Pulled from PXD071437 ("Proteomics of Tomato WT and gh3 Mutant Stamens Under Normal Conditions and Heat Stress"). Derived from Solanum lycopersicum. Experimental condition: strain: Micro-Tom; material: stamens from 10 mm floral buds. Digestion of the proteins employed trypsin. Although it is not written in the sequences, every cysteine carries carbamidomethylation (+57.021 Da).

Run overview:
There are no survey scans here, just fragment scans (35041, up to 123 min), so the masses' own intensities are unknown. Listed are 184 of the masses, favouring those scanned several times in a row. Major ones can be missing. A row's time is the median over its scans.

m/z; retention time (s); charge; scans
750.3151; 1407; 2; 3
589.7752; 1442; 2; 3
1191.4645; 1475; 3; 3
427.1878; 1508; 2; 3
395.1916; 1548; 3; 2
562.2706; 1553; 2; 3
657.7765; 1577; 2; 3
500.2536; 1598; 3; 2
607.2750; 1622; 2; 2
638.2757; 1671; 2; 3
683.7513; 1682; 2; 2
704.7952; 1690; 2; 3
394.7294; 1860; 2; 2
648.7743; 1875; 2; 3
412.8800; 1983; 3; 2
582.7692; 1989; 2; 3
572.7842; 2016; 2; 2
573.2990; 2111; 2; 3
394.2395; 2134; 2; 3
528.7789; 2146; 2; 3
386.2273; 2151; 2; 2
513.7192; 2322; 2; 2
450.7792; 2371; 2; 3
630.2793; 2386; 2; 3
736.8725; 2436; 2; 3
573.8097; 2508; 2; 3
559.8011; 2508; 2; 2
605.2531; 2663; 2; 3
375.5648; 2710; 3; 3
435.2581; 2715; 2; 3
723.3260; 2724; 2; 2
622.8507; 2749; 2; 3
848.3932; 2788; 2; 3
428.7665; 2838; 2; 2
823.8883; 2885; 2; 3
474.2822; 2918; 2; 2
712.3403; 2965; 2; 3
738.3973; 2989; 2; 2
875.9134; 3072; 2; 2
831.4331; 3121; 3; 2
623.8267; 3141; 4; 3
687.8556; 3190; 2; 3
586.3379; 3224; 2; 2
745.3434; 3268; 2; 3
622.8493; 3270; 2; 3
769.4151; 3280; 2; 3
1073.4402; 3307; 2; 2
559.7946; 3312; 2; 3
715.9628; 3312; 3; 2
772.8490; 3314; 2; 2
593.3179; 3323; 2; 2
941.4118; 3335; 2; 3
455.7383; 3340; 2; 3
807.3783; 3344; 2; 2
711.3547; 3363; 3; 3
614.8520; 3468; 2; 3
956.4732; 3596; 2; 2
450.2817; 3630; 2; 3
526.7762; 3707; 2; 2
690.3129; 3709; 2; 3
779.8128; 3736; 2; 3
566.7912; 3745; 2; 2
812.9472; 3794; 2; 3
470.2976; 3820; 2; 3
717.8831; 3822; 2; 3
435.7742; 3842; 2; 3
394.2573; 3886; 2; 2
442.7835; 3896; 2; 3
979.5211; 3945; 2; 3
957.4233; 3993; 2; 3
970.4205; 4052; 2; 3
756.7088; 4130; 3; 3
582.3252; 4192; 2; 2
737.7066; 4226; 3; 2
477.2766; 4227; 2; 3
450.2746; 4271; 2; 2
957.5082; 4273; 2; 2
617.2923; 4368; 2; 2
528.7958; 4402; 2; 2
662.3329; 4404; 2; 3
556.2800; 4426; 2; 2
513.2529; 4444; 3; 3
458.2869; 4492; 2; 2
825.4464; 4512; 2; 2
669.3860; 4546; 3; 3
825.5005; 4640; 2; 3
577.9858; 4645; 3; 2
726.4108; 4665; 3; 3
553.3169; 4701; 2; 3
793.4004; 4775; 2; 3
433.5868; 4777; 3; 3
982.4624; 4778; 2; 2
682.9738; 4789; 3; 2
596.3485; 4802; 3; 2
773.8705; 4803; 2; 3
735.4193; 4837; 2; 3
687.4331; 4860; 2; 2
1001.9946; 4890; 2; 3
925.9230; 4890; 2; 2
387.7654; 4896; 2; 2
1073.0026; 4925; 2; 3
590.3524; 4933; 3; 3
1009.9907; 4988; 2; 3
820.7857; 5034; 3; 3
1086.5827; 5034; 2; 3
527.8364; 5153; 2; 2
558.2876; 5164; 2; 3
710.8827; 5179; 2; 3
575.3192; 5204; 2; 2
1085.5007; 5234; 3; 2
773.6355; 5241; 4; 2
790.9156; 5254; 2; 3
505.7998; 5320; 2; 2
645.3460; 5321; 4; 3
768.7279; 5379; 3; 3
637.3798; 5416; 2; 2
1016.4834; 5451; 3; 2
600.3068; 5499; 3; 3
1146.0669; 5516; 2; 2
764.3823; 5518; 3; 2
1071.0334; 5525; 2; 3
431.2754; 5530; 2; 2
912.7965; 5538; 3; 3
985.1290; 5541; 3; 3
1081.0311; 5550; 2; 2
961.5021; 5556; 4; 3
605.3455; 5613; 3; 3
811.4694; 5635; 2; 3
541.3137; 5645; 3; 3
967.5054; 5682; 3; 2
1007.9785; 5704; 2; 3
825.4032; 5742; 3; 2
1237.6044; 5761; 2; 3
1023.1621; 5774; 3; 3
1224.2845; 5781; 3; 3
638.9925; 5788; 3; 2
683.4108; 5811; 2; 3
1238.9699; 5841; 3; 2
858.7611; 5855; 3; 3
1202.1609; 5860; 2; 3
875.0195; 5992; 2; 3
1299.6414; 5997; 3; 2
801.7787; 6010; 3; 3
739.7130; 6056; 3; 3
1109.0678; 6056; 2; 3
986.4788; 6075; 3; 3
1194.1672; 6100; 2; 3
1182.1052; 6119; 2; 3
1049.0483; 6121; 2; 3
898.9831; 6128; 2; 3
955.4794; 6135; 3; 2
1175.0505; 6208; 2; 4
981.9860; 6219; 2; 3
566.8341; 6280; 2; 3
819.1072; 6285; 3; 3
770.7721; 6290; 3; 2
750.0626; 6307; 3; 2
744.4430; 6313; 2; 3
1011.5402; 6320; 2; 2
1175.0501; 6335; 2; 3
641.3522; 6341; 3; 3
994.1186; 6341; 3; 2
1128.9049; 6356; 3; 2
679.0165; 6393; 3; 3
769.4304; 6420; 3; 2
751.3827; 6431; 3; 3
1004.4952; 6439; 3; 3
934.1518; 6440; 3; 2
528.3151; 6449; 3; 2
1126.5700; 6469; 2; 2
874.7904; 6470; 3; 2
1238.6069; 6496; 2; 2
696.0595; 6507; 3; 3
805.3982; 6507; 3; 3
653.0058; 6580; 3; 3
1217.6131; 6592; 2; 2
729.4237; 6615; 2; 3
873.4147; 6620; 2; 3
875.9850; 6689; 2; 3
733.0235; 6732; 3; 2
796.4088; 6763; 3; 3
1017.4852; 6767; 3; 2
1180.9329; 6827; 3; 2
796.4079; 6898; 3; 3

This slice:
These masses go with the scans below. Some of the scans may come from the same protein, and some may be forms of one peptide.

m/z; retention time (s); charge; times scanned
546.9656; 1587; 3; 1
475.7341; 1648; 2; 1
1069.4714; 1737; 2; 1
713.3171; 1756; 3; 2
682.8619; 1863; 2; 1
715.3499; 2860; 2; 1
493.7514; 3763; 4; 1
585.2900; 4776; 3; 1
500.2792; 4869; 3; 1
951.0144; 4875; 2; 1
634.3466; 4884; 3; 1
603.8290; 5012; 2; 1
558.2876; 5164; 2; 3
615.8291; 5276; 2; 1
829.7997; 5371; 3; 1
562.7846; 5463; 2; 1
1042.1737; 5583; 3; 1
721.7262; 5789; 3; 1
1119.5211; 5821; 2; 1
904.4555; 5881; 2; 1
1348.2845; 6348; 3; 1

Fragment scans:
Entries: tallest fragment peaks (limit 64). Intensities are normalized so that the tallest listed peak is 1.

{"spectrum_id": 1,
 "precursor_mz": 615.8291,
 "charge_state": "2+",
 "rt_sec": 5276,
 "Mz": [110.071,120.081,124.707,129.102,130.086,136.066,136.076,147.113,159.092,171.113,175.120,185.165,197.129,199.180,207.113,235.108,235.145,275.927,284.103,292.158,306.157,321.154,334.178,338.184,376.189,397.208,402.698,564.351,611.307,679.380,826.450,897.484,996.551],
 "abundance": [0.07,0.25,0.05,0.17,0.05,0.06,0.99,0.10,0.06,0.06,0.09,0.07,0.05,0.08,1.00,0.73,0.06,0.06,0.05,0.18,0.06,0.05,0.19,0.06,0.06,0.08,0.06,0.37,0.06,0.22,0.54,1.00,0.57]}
ID: AYVAFDLLYR
Confidence: 99%
From: cysteine--tRNA ligase (A0A3Q7GDD1)
Fragment assignments: {"immonium F": 120.081, "immonium Y": 136.076, "int VA": 171.113, "y1": 175.120, "a2": 207.113, "b2": 235.108, "y2-NH3": 321.154, "b3": 334.178, "y2": 338.184, "int FDL": 376.189, "y4": 564.351, "y5": 679.380, "y6": 826.450, "y7": 897.484, "y8": 996.551}

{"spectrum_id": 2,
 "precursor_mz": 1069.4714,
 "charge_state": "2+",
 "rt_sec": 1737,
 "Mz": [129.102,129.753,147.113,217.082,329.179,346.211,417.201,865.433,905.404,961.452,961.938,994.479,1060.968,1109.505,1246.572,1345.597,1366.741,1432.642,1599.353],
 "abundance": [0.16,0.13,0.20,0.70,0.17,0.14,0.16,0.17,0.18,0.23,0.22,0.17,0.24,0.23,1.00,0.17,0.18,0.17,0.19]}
ID: SEISDSSSVHDETSTTEQAK
Confidence: 99%
From: Uncharacterized protein (A0A3Q7EN87)
Fragment assignments: {"y1-H2O": 129.102, "y1": 147.113, "b2": 217.082, "y3-NH3": 329.179, "y3": 346.211, "b4": 417.201, "y8": 865.433, "y18++": 961.452, "y9": 994.479, "parent-NH3++": 1060.968, "y10": 1109.505, "y11": 1246.572, "y12": 1345.597, "y13": 1432.642}

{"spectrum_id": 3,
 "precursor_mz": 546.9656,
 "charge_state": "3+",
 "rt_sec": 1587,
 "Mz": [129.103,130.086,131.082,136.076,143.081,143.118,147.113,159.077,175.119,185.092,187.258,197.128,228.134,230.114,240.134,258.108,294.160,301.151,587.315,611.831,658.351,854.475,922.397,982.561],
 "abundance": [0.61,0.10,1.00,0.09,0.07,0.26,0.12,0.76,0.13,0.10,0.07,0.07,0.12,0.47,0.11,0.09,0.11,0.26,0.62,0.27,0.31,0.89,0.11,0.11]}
ID: SAAAVQEKPVAPSQQK
Confidence: 99%
From: cysteine--tRNA ligase (A0A3Q7GDD1)
Fragment assignments: {"y1-H2O": 129.103, "y1-NH3": 130.086, "a2": 131.082, "int AA": 143.081, "y1": 147.113, "b2": 159.077, "int PS": 185.092, "int PV": 197.128, "int VQ": 228.134, "b3": 230.114, "int QE": 258.108, "y5++": 294.160, "b4": 301.151, "y5": 587.315, "y11-NH3++": 611.831, "y6": 658.351, "y8": 854.475, "y9": 982.561}

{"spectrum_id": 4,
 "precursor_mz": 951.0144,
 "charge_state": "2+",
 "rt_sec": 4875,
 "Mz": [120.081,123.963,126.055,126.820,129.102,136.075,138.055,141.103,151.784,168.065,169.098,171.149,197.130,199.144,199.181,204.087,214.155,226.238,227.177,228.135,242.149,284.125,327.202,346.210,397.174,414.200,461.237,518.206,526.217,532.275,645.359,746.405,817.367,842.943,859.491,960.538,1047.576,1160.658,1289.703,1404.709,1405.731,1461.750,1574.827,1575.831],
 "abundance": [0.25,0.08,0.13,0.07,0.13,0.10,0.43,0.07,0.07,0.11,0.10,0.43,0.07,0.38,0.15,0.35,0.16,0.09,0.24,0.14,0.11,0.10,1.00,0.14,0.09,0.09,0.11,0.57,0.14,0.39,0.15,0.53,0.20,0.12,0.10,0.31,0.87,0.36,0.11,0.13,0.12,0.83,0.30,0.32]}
ID: VVQLGDEISTLTLADAQK
Confidence: 99%
From: Large ribosomal subunit protein bL12c (A0A3Q7F9M7)
Fragment assignments: {"y1-H2O": 129.102, "a2": 171.149, "b2": 199.144, "int QL-CO": 214.155, "int VQ": 228.135, "int QL": 242.149, "b3": 327.202, "y3": 346.210, "int QLGD": 414.200, "y4": 461.237, "y5": 532.275, "y6": 645.359, "y7": 746.405, "y16-H2O++": 842.943, "y8": 859.491, "y9": 960.538, "y10": 1047.576, "y11": 1160.658, "y12": 1289.703, "y13": 1404.709, "y14": 1461.750, "y15": 1574.827, "y15 iso1": 1575.831}

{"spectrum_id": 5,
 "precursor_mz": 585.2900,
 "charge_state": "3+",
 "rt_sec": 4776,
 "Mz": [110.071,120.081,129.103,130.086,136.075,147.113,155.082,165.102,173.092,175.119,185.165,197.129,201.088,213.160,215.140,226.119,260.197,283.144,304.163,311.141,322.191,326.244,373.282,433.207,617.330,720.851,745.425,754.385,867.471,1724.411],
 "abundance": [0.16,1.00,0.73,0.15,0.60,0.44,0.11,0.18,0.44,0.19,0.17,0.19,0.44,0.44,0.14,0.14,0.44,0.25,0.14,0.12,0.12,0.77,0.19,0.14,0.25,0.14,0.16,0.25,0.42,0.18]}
ID: AELTEEDVLHAIEER
Confidence: 99%
From: cysteine--tRNA ligase (A0A3Q7GDD1)
Fragment assignments: {"immonium H": 110.071, "a2": 173.092, "y1": 175.119, "b2": 201.088, "y2": 304.163, "int LHA": 322.191, "y3": 433.207, "y5": 617.330, "y12++": 720.851, "y6": 754.385, "y7": 867.471}

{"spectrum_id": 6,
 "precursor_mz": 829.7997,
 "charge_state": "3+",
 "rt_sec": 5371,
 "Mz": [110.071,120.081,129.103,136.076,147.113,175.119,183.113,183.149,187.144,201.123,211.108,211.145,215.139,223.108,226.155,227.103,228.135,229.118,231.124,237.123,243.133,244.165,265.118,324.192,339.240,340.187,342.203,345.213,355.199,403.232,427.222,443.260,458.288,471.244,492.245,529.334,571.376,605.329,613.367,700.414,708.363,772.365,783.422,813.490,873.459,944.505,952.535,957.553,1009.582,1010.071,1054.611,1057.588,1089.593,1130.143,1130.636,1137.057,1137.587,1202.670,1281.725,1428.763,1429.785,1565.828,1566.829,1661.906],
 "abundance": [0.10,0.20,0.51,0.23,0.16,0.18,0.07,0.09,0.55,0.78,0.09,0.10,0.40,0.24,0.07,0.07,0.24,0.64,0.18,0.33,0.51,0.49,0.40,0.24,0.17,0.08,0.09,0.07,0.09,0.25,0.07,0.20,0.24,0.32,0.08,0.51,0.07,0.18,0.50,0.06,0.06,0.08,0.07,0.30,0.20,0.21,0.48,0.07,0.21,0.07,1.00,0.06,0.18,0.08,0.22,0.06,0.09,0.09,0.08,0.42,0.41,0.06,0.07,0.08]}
ID: EVIELPIKHPELFESLGIAQPK
Confidence: 99%
From: AAA+ ATPase domain-containing protein (LOC101245649, A0A3Q7GHE2)
Fragment assignments: {"immonium H": 110.071, "immonium F": 120.081, "y1-H2O": 129.103, "y1": 147.113, "a2": 201.123, "b2-H2O": 211.108, "y2-H2O": 226.155, "b2": 229.118, "y2": 244.165, "b3-H2O": 324.192, "int PIK": 339.240, "int ELP": 340.187, "b3": 342.203, "y3-NH3": 355.199, "y4": 443.260, "b4": 471.244, "y6": 613.367, "y14++": 783.422, "y8": 813.490, "y17++": 952.535, "y10": 1089.593, "y20++": 1130.143, "y11": 1202.670, "y13": 1428.763, "y14": 1565.828, "y14 iso1": 1566.829}
Looks chimeric with: TYLNLPSEIVPATLK (2+), giving b2 265.118, b4 492.245, y5 529.334, b5 605.329, y10 1054.611

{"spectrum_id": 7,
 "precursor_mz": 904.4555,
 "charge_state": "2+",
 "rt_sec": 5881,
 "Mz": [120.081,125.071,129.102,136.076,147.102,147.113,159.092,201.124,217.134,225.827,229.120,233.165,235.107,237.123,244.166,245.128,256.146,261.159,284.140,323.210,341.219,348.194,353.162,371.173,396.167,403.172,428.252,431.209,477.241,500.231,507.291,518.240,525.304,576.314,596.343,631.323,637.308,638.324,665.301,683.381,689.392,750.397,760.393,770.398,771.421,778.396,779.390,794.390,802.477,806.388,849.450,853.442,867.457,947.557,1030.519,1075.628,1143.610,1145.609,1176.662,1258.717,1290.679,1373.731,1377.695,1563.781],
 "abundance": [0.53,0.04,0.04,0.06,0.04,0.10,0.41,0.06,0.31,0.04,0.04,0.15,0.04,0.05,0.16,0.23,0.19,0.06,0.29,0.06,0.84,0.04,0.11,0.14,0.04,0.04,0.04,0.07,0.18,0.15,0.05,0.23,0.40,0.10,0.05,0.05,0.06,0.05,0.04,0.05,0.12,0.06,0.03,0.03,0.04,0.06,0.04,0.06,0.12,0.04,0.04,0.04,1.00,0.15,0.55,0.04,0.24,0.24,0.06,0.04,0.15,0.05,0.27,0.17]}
ID: FPWSFLYPSSAPSPPK
Confidence: 99%
From: Uncharacterized protein (A0A3Q7EN87)
Fragment assignments: {"immonium F": 120.081, "y1-H2O": 129.102, "immonium Y": 136.076, "y1": 147.113, "immonium W": 159.092, "a2": 217.134, "int FL-CO": 233.165, "int SF": 235.107, "y2": 244.166, "b2": 245.128, "int PW-CO": 256.146, "int FL": 261.159, "int PW": 284.140, "y3-H2O": 323.210, "y3": 341.219, "int SFL": 348.194, "int PWS-H2O": 353.162, "int PWS": 371.173, "y4": 428.252, "b3": 431.209, "b4-H2O": 500.231, "y5-H2O": 507.291, "b4": 518.240, "y5": 525.304, "y6": 596.343, "int PWSFL": 631.323, "b5": 665.301, "y7": 683.381, "a6": 750.397, "b6-H2O": 760.393, "y8": 770.398, "b6": 778.396, "int PWSFLY": 794.390, "y9-H2O": 849.450, "y9": 867.457, "y10": 1030.519, "y11": 1143.610, "y12": 1290.679, "y13": 1377.695, "y14": 1563.781}

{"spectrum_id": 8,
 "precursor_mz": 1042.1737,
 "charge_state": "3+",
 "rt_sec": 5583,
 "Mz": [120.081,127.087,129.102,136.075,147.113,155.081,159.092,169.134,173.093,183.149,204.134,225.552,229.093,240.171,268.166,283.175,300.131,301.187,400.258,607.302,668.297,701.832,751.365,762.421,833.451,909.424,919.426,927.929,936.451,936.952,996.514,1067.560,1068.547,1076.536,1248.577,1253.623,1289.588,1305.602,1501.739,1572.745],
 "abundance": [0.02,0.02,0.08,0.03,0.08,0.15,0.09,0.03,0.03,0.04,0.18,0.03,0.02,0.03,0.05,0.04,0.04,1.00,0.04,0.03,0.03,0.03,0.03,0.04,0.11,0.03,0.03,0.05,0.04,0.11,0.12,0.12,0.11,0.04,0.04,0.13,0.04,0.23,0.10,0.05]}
ID: GPIENLSDHINDPVANNAWAYATNFVPGK
Confidence: 99%
From: Chlorophyll a-b binding protein 4, chloroplastic (CAB4, P14278)
Fragment assignments: {"immonium F": 120.081, "a2": 127.087, "y1-H2O": 129.102, "immonium Y": 136.075, "y1": 147.113, "b2": 155.081, "immonium W": 159.092, "int AT": 173.093, "y2": 204.134, "int NN": 229.093, "a3": 240.171, "b3": 268.166, "y3-H2O": 283.175, "int ANN": 300.131, "y3": 301.187, "y4": 400.258, "b6-NH3": 607.302, "b13++": 701.832, "b14++": 751.365, "y7": 762.421, "y8": 833.451, "b18-NH3++": 927.929, "b18++": 936.451, "y9": 996.514, "y10": 1067.560, "b10": 1076.536, "y11": 1253.623, "b24++": 1289.588, "b12": 1305.602, "b14": 1501.739, "b15": 1572.745}

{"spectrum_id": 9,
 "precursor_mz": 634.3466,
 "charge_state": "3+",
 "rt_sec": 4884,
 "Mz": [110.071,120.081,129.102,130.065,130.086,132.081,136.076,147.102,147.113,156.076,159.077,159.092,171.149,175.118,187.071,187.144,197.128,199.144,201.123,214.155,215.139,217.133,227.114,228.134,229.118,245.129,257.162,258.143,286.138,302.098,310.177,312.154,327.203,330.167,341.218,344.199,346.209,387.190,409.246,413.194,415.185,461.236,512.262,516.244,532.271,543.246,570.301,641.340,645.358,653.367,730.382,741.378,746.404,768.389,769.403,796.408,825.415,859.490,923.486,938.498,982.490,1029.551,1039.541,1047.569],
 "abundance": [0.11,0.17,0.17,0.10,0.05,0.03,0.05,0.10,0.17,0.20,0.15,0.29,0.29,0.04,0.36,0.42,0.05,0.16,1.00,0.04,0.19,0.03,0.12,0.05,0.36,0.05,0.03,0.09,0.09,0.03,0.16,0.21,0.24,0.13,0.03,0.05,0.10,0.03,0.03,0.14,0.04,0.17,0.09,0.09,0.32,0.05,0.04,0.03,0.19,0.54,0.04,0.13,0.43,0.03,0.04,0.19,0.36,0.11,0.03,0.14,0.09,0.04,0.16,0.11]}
The same neutral mass as scan 4, in a different charge state and at about the same time. Shared peaks include that scan's b3, y3, y4, y5, y6, y7, y8 and y10.
ID: VVQLGDEISTLTLADAQK
Confidence: 99%
From: Large ribosomal subunit protein bL12c (A0A3Q7F9M7)
Fragment assignments: {"y1-H2O": 129.102, "y1-NH3": 130.086, "y1": 147.113, "a2": 171.149, "b2": 199.144, "y2-H2O": 257.162, "y2-NH3": 258.143, "int LGD": 286.138, "int GDE": 302.098, "b3-NH3": 310.177, "int EIS-H2O": 312.154, "b3": 327.203, "int EIS": 330.167, "int VQL": 341.218, "y3": 346.209, "int LGDE": 415.185, "y4": 461.236, "y5": 532.271, "y6": 645.358, "b7": 741.378, "y7": 746.404, "y8": 859.490, "b9-H2O": 923.486, "y10-H2O": 1029.551, "y10": 1047.569}

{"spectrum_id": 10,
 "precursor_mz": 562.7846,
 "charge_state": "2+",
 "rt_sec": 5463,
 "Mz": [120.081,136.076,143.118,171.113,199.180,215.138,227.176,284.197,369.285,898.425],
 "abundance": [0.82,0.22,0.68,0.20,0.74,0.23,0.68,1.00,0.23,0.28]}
ID: no peptide assigned

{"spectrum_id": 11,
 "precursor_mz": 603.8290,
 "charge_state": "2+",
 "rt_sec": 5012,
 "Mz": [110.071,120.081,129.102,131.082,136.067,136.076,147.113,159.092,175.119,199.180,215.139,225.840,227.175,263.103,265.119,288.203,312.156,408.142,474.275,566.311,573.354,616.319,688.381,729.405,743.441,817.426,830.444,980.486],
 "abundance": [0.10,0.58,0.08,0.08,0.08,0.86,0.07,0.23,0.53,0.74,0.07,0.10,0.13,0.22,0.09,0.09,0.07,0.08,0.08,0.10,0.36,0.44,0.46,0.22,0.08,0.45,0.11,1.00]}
ID: LLYEDVWLR
Confidence: 99%
From: Peptidase S9 prolyl oligopeptidase catalytic domain-containing protein (LOC101258973, A0A3Q7I5E0)
Fragment assignments: {"immonium Y": 136.076, "immonium W": 159.092, "y1": 175.119, "a2": 199.180, "b2": 227.175, "y2": 288.203, "int YED": 408.142, "y3": 474.275, "y4": 573.354, "y5": 688.381, "y6": 817.426, "y7": 980.486}

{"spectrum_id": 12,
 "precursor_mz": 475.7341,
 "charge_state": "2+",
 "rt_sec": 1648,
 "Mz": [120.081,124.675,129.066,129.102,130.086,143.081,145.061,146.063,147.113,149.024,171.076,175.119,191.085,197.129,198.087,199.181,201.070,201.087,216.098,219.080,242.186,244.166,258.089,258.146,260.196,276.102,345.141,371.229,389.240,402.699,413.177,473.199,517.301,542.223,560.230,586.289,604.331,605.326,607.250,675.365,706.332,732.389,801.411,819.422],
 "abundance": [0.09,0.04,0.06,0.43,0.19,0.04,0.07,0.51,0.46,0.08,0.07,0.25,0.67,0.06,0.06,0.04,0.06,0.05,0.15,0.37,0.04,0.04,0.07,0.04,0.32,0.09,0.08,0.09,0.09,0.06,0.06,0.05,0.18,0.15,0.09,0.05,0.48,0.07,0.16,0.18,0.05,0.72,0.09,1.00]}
ID: MSGASGAELK
Confidence: 99%
From: AAA+ ATPase domain-containing protein (LOC101245649, A0A3Q7GHE2)
Fragment assignments: {"int GA": 129.066, "y1-H2O": 129.102, "y1-NH3": 130.086, "int SG": 145.061, "y1": 147.113, "a2": 191.085, "int SGA-H2O": 198.087, "b2-H2O": 201.070, "int AE": 201.087, "int SGA": 216.098, "b2": 219.080, "y2-H2O": 242.186, "b3-H2O": 258.089, "y2": 260.196, "b3": 276.102, "int SGAE": 345.141, "y3-H2O": 371.229, "y3": 389.240, "y5": 517.301, "y6": 604.331, "y7": 675.365, "y8": 732.389, "y9-H2O": 801.411, "y9": 819.422}

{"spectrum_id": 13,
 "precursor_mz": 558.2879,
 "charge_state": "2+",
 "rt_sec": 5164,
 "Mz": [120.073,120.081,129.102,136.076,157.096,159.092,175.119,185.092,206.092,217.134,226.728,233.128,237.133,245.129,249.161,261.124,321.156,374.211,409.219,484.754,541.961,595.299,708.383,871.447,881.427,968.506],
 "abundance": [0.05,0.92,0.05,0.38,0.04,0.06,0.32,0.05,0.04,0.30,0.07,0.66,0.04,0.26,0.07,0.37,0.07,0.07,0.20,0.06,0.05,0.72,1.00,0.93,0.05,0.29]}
ID: FPYLWAYR
Confidence: 99%
From: Uncharacterized protein (A0A3Q7EN87)
Fragment assignments: {"immonium F": 120.081, "immonium Y": 136.076, "immonium W": 159.092, "y1": 175.119, "a2": 217.134, "int PY-CO": 233.128, "b2": 245.129, "int PY": 261.124, "y2-NH3": 321.156, "y3": 409.219, "y7++": 484.754, "y4": 595.299, "y5": 708.383, "y6": 871.447, "y7": 968.506}

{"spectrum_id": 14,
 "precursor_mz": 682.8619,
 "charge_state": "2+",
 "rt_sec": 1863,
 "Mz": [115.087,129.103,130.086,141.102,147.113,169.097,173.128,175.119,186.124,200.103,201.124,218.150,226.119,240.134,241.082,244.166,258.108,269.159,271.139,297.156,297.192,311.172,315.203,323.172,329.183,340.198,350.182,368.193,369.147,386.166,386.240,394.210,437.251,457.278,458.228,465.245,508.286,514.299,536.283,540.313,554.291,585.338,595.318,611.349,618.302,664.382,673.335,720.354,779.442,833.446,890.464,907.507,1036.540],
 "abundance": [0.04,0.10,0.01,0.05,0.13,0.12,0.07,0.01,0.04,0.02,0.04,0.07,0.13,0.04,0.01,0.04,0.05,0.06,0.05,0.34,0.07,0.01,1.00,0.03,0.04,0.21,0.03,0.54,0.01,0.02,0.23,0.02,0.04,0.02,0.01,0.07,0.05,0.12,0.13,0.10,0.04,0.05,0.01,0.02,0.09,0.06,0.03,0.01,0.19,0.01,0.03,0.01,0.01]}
ID: SIQEQPAAPAQPK
Confidence: 99%
From: cysteine--tRNA ligase (A0A3Q7GDD1)
Fragment assignments: {"y1-H2O": 129.103, "y1-NH3": 130.086, "y1": 147.113, "a2": 173.128, "b2": 201.124, "y2": 244.166, "b3-H2O": 311.172, "b3": 329.183, "b4": 458.228, "y5": 540.313, "y6": 611.349, "y8": 779.442, "y9-NH3": 890.464, "y9": 907.507, "y10": 1036.540}

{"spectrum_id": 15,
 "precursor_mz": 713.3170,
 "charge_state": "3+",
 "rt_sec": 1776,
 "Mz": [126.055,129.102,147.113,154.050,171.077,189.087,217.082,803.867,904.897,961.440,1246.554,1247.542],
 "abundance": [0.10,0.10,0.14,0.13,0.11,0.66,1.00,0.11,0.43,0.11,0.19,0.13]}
The same neutral mass as scan 2, at another charge. Recurring here: that scan's b2, y1, y11 and y18++.
ID: SEISDSSSVHDETSTTEQAK
Confidence: 90%
From: Uncharacterized protein (A0A3Q7EN87)
Fragment assignments: {"y1-H2O": 129.102, "y1": 147.113, "a2": 189.087, "b2": 217.082, "y15++": 803.867, "y17++": 904.897, "y18++": 961.440, "y11": 1246.554}

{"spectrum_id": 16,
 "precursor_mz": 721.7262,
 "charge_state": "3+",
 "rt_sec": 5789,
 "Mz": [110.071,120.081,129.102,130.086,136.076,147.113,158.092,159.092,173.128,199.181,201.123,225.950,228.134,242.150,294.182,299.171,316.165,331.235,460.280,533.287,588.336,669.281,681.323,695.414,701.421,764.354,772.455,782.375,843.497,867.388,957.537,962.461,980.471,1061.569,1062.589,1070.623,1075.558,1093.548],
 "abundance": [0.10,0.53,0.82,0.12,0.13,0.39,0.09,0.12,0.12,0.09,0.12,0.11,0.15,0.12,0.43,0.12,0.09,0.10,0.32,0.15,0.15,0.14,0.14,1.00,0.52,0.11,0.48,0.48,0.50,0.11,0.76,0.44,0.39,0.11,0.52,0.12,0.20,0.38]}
ID: LSDDLHTPTILNAALQEALK
Confidence: 99%
From: cysteine--tRNA ligase (A0A3Q7GDD1)
Fragment assignments: {"immonium H": 110.071, "y1-H2O": 129.102, "y1-NH3": 130.086, "y1": 147.113, "a2": 173.128, "b2": 201.123, "int LN": 228.134, "int LQ": 242.150, "int LNA": 299.171, "y3": 331.235, "y4": 460.280, "y5": 588.336, "b6": 681.323, "y6": 701.421, "b7-H2O": 764.354, "y7": 772.455, "b7": 782.375, "y8": 843.497, "y9": 957.537, "b9-H2O": 962.461, "b9": 980.471, "y10": 1070.623, "b10-H2O": 1075.558, "b10": 1093.548}

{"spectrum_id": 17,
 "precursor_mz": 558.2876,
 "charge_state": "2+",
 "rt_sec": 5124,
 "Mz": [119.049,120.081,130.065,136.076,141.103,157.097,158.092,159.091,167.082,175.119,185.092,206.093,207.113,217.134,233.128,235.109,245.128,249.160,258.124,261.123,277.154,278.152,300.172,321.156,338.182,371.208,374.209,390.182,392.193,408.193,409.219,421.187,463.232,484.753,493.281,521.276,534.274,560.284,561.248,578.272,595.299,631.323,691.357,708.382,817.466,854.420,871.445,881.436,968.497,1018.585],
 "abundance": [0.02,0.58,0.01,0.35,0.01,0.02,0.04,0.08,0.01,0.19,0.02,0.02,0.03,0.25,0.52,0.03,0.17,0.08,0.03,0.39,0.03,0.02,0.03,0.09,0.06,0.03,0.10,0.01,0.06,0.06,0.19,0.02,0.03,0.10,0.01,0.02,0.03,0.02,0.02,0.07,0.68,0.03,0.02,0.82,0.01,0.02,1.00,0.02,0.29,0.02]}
Same precursor as scan 13. Shared peaks include scan 13's b2, y1, y3, y4, y5, y6, y7 and y7++.
ID: FPYLWAYR
Confidence: 99%
From: Uncharacterized protein (A0A3Q7EN87)
Fragment assignments: {"immonium F": 120.081, "immonium Y": 136.076, "y1-NH3": 158.092, "immonium W": 159.091, "y1": 175.119, "int AY-CO": 207.113, "a2": 217.134, "int PY-CO": 233.128, "int AY": 235.109, "b2": 245.128, "int YL-CO": 249.160, "int WA": 258.124, "int PY": 261.123, "int YL": 277.154, "int LW": 300.172, "y2-NH3": 321.156, "y2": 338.182, "int LWA": 371.208, "int PYL": 374.209, "b3-H2O": 390.182, "y3-NH3": 392.193, "b3": 408.193, "y3": 409.219, "int WAY": 421.187, "int YLW": 463.232, "y7++": 484.753, "a4": 493.281, "b4": 521.276, "int YLWA": 534.274, "int PYLW": 560.284, "y4-NH3": 578.272, "y4": 595.299, "int PYLWA": 631.323, "y5-NH3": 691.357, "y5": 708.382, "y6-NH3": 854.420, "y6": 871.445, "y7": 968.497}

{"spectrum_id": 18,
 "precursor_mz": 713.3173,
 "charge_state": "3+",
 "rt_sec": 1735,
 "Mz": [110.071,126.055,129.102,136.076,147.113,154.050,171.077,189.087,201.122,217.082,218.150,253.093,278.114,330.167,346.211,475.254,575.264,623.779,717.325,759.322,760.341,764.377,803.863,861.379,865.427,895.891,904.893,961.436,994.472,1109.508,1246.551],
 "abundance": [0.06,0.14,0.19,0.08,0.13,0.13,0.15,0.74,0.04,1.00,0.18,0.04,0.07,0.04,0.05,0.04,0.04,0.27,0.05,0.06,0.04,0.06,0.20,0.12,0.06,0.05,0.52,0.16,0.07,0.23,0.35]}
Same precursor as scan 15. Recurring here: scan 15's b2, y1, y11, y15++, y17++ and y18++.
ID: SEISDSSSVHDETSTTEQAK
Confidence: 99%
From: Uncharacterized protein (A0A3Q7EN87)
Fragment assignments: {"immonium H": 110.071, "y1-H2O": 129.102, "y1": 147.113, "a2": 189.087, "y2-NH3": 201.122, "b2": 217.082, "y2": 218.150, "int HD": 253.093, "b3": 330.167, "y3": 346.211, "y4": 475.254, "y11++": 623.779, "y14++": 760.341, "y7": 764.377, "y15++": 803.863, "y16++": 861.379, "y8": 865.427, "y17-H2O++": 895.891, "y17++": 904.893, "y18++": 961.436, "y9": 994.472, "y10": 1109.508, "y11": 1246.551}

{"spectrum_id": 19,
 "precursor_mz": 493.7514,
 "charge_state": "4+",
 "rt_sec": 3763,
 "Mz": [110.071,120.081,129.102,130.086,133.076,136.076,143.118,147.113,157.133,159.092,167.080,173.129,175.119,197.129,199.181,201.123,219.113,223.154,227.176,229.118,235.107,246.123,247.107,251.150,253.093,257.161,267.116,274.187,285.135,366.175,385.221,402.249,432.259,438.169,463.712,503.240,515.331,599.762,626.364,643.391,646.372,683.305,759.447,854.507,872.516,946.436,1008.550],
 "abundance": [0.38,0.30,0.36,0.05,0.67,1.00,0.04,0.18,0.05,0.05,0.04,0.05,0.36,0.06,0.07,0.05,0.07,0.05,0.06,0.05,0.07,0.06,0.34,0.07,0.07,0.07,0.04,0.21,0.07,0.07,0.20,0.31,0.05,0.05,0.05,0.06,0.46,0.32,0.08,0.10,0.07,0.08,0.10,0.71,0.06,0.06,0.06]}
ID: QYYMQHIHDLQLQVR
Confidence: 90%
From: AAA+ ATPase domain-containing protein (LOC101245649, A0A3Q7GHE2)
Fragment assignments: {"immonium H": 110.071, "immonium Y": 136.076, "y1": 175.119, "int DL-CO": 201.123, "int HI-CO": 223.154, "int DL": 229.118, "int HI": 251.150, "int HD": 253.093, "y2-NH3": 257.161, "y2": 274.187, "int IHD": 366.175, "y3-NH3": 385.221, "y3": 402.249, "b3-NH3": 438.169, "int HIHD": 503.240, "y4": 515.331, "b9-H2O++": 599.762, "y5-NH3": 626.364, "y5": 643.391, "b7-H2O": 946.436, "y8": 1008.550}

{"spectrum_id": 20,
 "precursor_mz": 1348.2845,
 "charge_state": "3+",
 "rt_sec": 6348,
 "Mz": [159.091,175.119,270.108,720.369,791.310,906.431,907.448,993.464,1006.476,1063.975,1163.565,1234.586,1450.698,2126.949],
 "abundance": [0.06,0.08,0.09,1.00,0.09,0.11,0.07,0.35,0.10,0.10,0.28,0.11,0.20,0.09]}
ID: YLGPFSEQTPSYLTGEFPGDYGWDTAGLSADPETFAR
Confidence: 60%
Alternatives: none of these [40%]
From: Chlorophyll a-b binding protein 4, chloroplastic (CAB4, P14278) (or a close relative), if the peptide is right
Fragment assignments: {"immonium W": 159.091, "y1": 175.119, "int PGD": 270.108, "y6": 720.369, "y8": 906.431, "y9": 993.464, "y11": 1163.565, "y14": 1450.698}

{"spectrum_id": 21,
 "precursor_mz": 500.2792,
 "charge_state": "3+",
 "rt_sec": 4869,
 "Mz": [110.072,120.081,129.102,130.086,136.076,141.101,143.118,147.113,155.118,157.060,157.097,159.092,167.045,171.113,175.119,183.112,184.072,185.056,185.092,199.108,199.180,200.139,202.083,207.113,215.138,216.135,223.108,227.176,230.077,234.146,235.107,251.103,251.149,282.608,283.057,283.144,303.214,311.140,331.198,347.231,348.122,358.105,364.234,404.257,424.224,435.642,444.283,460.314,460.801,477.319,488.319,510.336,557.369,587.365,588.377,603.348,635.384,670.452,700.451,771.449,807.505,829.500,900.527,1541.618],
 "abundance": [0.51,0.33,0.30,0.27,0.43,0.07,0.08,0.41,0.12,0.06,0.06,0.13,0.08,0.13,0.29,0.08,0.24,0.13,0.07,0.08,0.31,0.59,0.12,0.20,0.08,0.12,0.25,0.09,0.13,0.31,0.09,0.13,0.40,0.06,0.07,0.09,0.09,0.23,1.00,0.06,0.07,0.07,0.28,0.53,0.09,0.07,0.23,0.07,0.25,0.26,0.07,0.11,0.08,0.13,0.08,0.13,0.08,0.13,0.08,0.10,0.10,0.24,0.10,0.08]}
ID: NDSYVLHLILPSK
Confidence: 99%
From: AAA+ ATPase domain-containing protein (LOC101245649, A0A3Q7GHE2)
Fragment assignments: {"immonium H": 110.072, "y1-H2O": 129.102, "y1-NH3": 130.086, "immonium Y": 136.076, "y1": 147.113, "y3-H2O++": 157.097, "int PS": 185.092, "int LI-CO": 199.180, "a2": 202.083, "y2-H2O": 216.135, "int SY-CO": 223.108, "int LI": 227.176, "b2": 230.077, "y2": 234.146, "int SY": 251.103, "int LH": 251.149, "y3": 331.198, "int LHL": 364.234, "y7++": 404.257, "y4": 444.283, "y8++": 460.801, "int LHLI": 477.319, "y9++": 510.336, "y5": 557.369, "y11++": 635.384, "y6": 670.452, "y7": 807.505}

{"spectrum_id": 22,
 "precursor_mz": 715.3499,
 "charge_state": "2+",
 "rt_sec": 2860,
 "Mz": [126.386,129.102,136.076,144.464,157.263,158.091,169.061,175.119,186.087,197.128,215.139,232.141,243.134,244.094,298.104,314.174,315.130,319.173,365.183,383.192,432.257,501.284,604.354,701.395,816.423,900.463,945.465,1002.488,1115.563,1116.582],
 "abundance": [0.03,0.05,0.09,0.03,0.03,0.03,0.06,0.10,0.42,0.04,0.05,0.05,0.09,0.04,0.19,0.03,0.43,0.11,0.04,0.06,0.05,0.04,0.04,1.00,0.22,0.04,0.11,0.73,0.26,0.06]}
ID: ANELGEDPTALSGR
Confidence: 99%
From: cysteine--tRNA ligase (A0A3Q7GDD1)
Fragment assignments: {"a2": 158.091, "b2-NH3": 169.061, "y1": 175.119, "b2": 186.087, "int EL-CO": 215.139, "y2": 232.141, "int EL": 243.134, "int NE": 244.094, "b3-NH3": 298.104, "b3": 315.130, "y3": 319.173, "y4": 432.257, "y7": 701.395, "y8": 816.423, "y9": 945.465, "y10": 1002.488, "y11": 1115.563}

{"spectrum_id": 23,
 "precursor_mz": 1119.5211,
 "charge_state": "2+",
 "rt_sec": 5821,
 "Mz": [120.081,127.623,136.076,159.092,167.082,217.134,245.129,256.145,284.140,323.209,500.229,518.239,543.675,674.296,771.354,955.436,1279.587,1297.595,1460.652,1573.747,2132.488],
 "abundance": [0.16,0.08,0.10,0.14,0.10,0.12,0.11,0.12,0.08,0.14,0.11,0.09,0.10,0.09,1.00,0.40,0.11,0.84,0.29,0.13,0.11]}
Compared with scan 7, the neutral mass is about 430.13 Da heavier. Shared peaks include that scan's b2 and b4. Moved by the same mass: scan 7's y2 to 674.296 (y6 here), y3 to 771.354 (y7 here), y5 to 955.436 (y9 here), y9 to 1297.595 (y13 here), y10 to 1460.652 (y14 here).
ID: FPWSFLYPSSAPSPPKGDEE
Confidence: 90%
From: Uncharacterized protein (A0A3Q7EN87)
Fragment assignments: {"immonium F": 120.081, "immonium Y": 136.076, "immonium W": 159.092, "a2": 217.134, "b2": 245.129, "int PW-CO": 256.145, "int PW": 284.140, "int PPK": 323.209, "b4-H2O": 500.229, "b4": 518.239, "y6": 674.296, "y7": 771.354, "y9": 955.436, "y13-H2O": 1279.587, "y13": 1297.595, "y14": 1460.652, "y15": 1573.747}

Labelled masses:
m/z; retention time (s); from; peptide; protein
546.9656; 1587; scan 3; SAAAVQEKPVAPSQQK; cysteine--tRNA ligase (A0A3Q7GDD1)
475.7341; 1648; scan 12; MSGASGAELK; AAA+ ATPase domain-containing protein (A0A3Q7GHE2)
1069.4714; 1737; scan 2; SEISDSSSVHDETSTTEQAK; Uncharacterized protein (A0A3Q7EN87)
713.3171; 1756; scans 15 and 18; SEISDSSSVHDETSTTEQAK; Uncharacterized protein (A0A3Q7EN87)
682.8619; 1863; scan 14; SIQEQPAAPAQPK; cysteine--tRNA ligase (A0A3Q7GDD1)
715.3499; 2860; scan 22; ANELGEDPTALSGR; cysteine--tRNA ligase (A0A3Q7GDD1)
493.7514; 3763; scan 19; QYYMQHIHDLQLQVR; AAA+ ATPase domain-containing protein (A0A3Q7GHE2)
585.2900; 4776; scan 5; AELTEEDVLHAIEER; cysteine--tRNA ligase (A0A3Q7GDD1)
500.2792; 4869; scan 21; NDSYVLHLILPSK; AAA+ ATPase domain-containing protein (A0A3Q7GHE2)
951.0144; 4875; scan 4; VVQLGDEISTLTLADAQK; Large ribosomal subunit protein bL12c (A0A3Q7F9M7)
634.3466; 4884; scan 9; VVQLGDEISTLTLADAQK; Large ribosomal subunit protein bL12c (A0A3Q7F9M7)
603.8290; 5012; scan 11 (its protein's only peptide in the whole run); LLYEDVWLR; Peptidase S9 prolyl oligopeptidase catalytic domain-containing protein (A0A3Q7I5E0) (rests on one peptide)
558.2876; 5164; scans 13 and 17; FPYLWAYR; Uncharacterized protein (A0A3Q7EN87)
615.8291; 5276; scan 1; AYVAFDLLYR; cysteine--tRNA ligase (A0A3Q7GDD1)
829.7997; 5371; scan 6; EVIELPIKHPELFESLGIAQPK; AAA+ ATPase domain-containing protein (A0A3Q7GHE2)
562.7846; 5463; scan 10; unknown; -
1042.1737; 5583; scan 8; GPIENLSDHINDPVANNAWAYATNFVPGK; CAB4
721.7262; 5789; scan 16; LSDDLHTPTILNAALQEALK; cysteine--tRNA ligase (A0A3Q7GDD1)
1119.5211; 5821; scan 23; FPWSFLYPSSAPSPPKGDEE; Uncharacterized protein (A0A3Q7EN87)
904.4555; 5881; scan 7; FPWSFLYPSSAPSPPK; Uncharacterized protein (A0A3Q7EN87)
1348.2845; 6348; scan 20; YLGPFSEQTPSYLTGEFPGDYGWDTAGLSADPETFAR (uncertain); CAB4 (or a close relative), if the peptide is right

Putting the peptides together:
- Scans 1, 3, 5, 14, 16 and 22: 6 peptides of cysteine--tRNA ligase (A0A3Q7GDD1). These scans cover residues 49-58, 84-97, 388-407, 487-501, 544-556 and 558-573 of its 599 residues.
- Scans 2, 7, 13, 15, 17, 18 and 23: 4 peptides of Uncharacterized protein (A0A3Q7EN87). These scans cover residues 24-43 and 92-119 of its 123 residues.
- Scans 6, 12, 19 and 21: 4 peptides of AAA+ ATPase domain-containing protein (LOC101245649, A0A3Q7GHE2). These scans cover residues 32-46, 128-140, 173-194 and 362-371 of its 417 residues.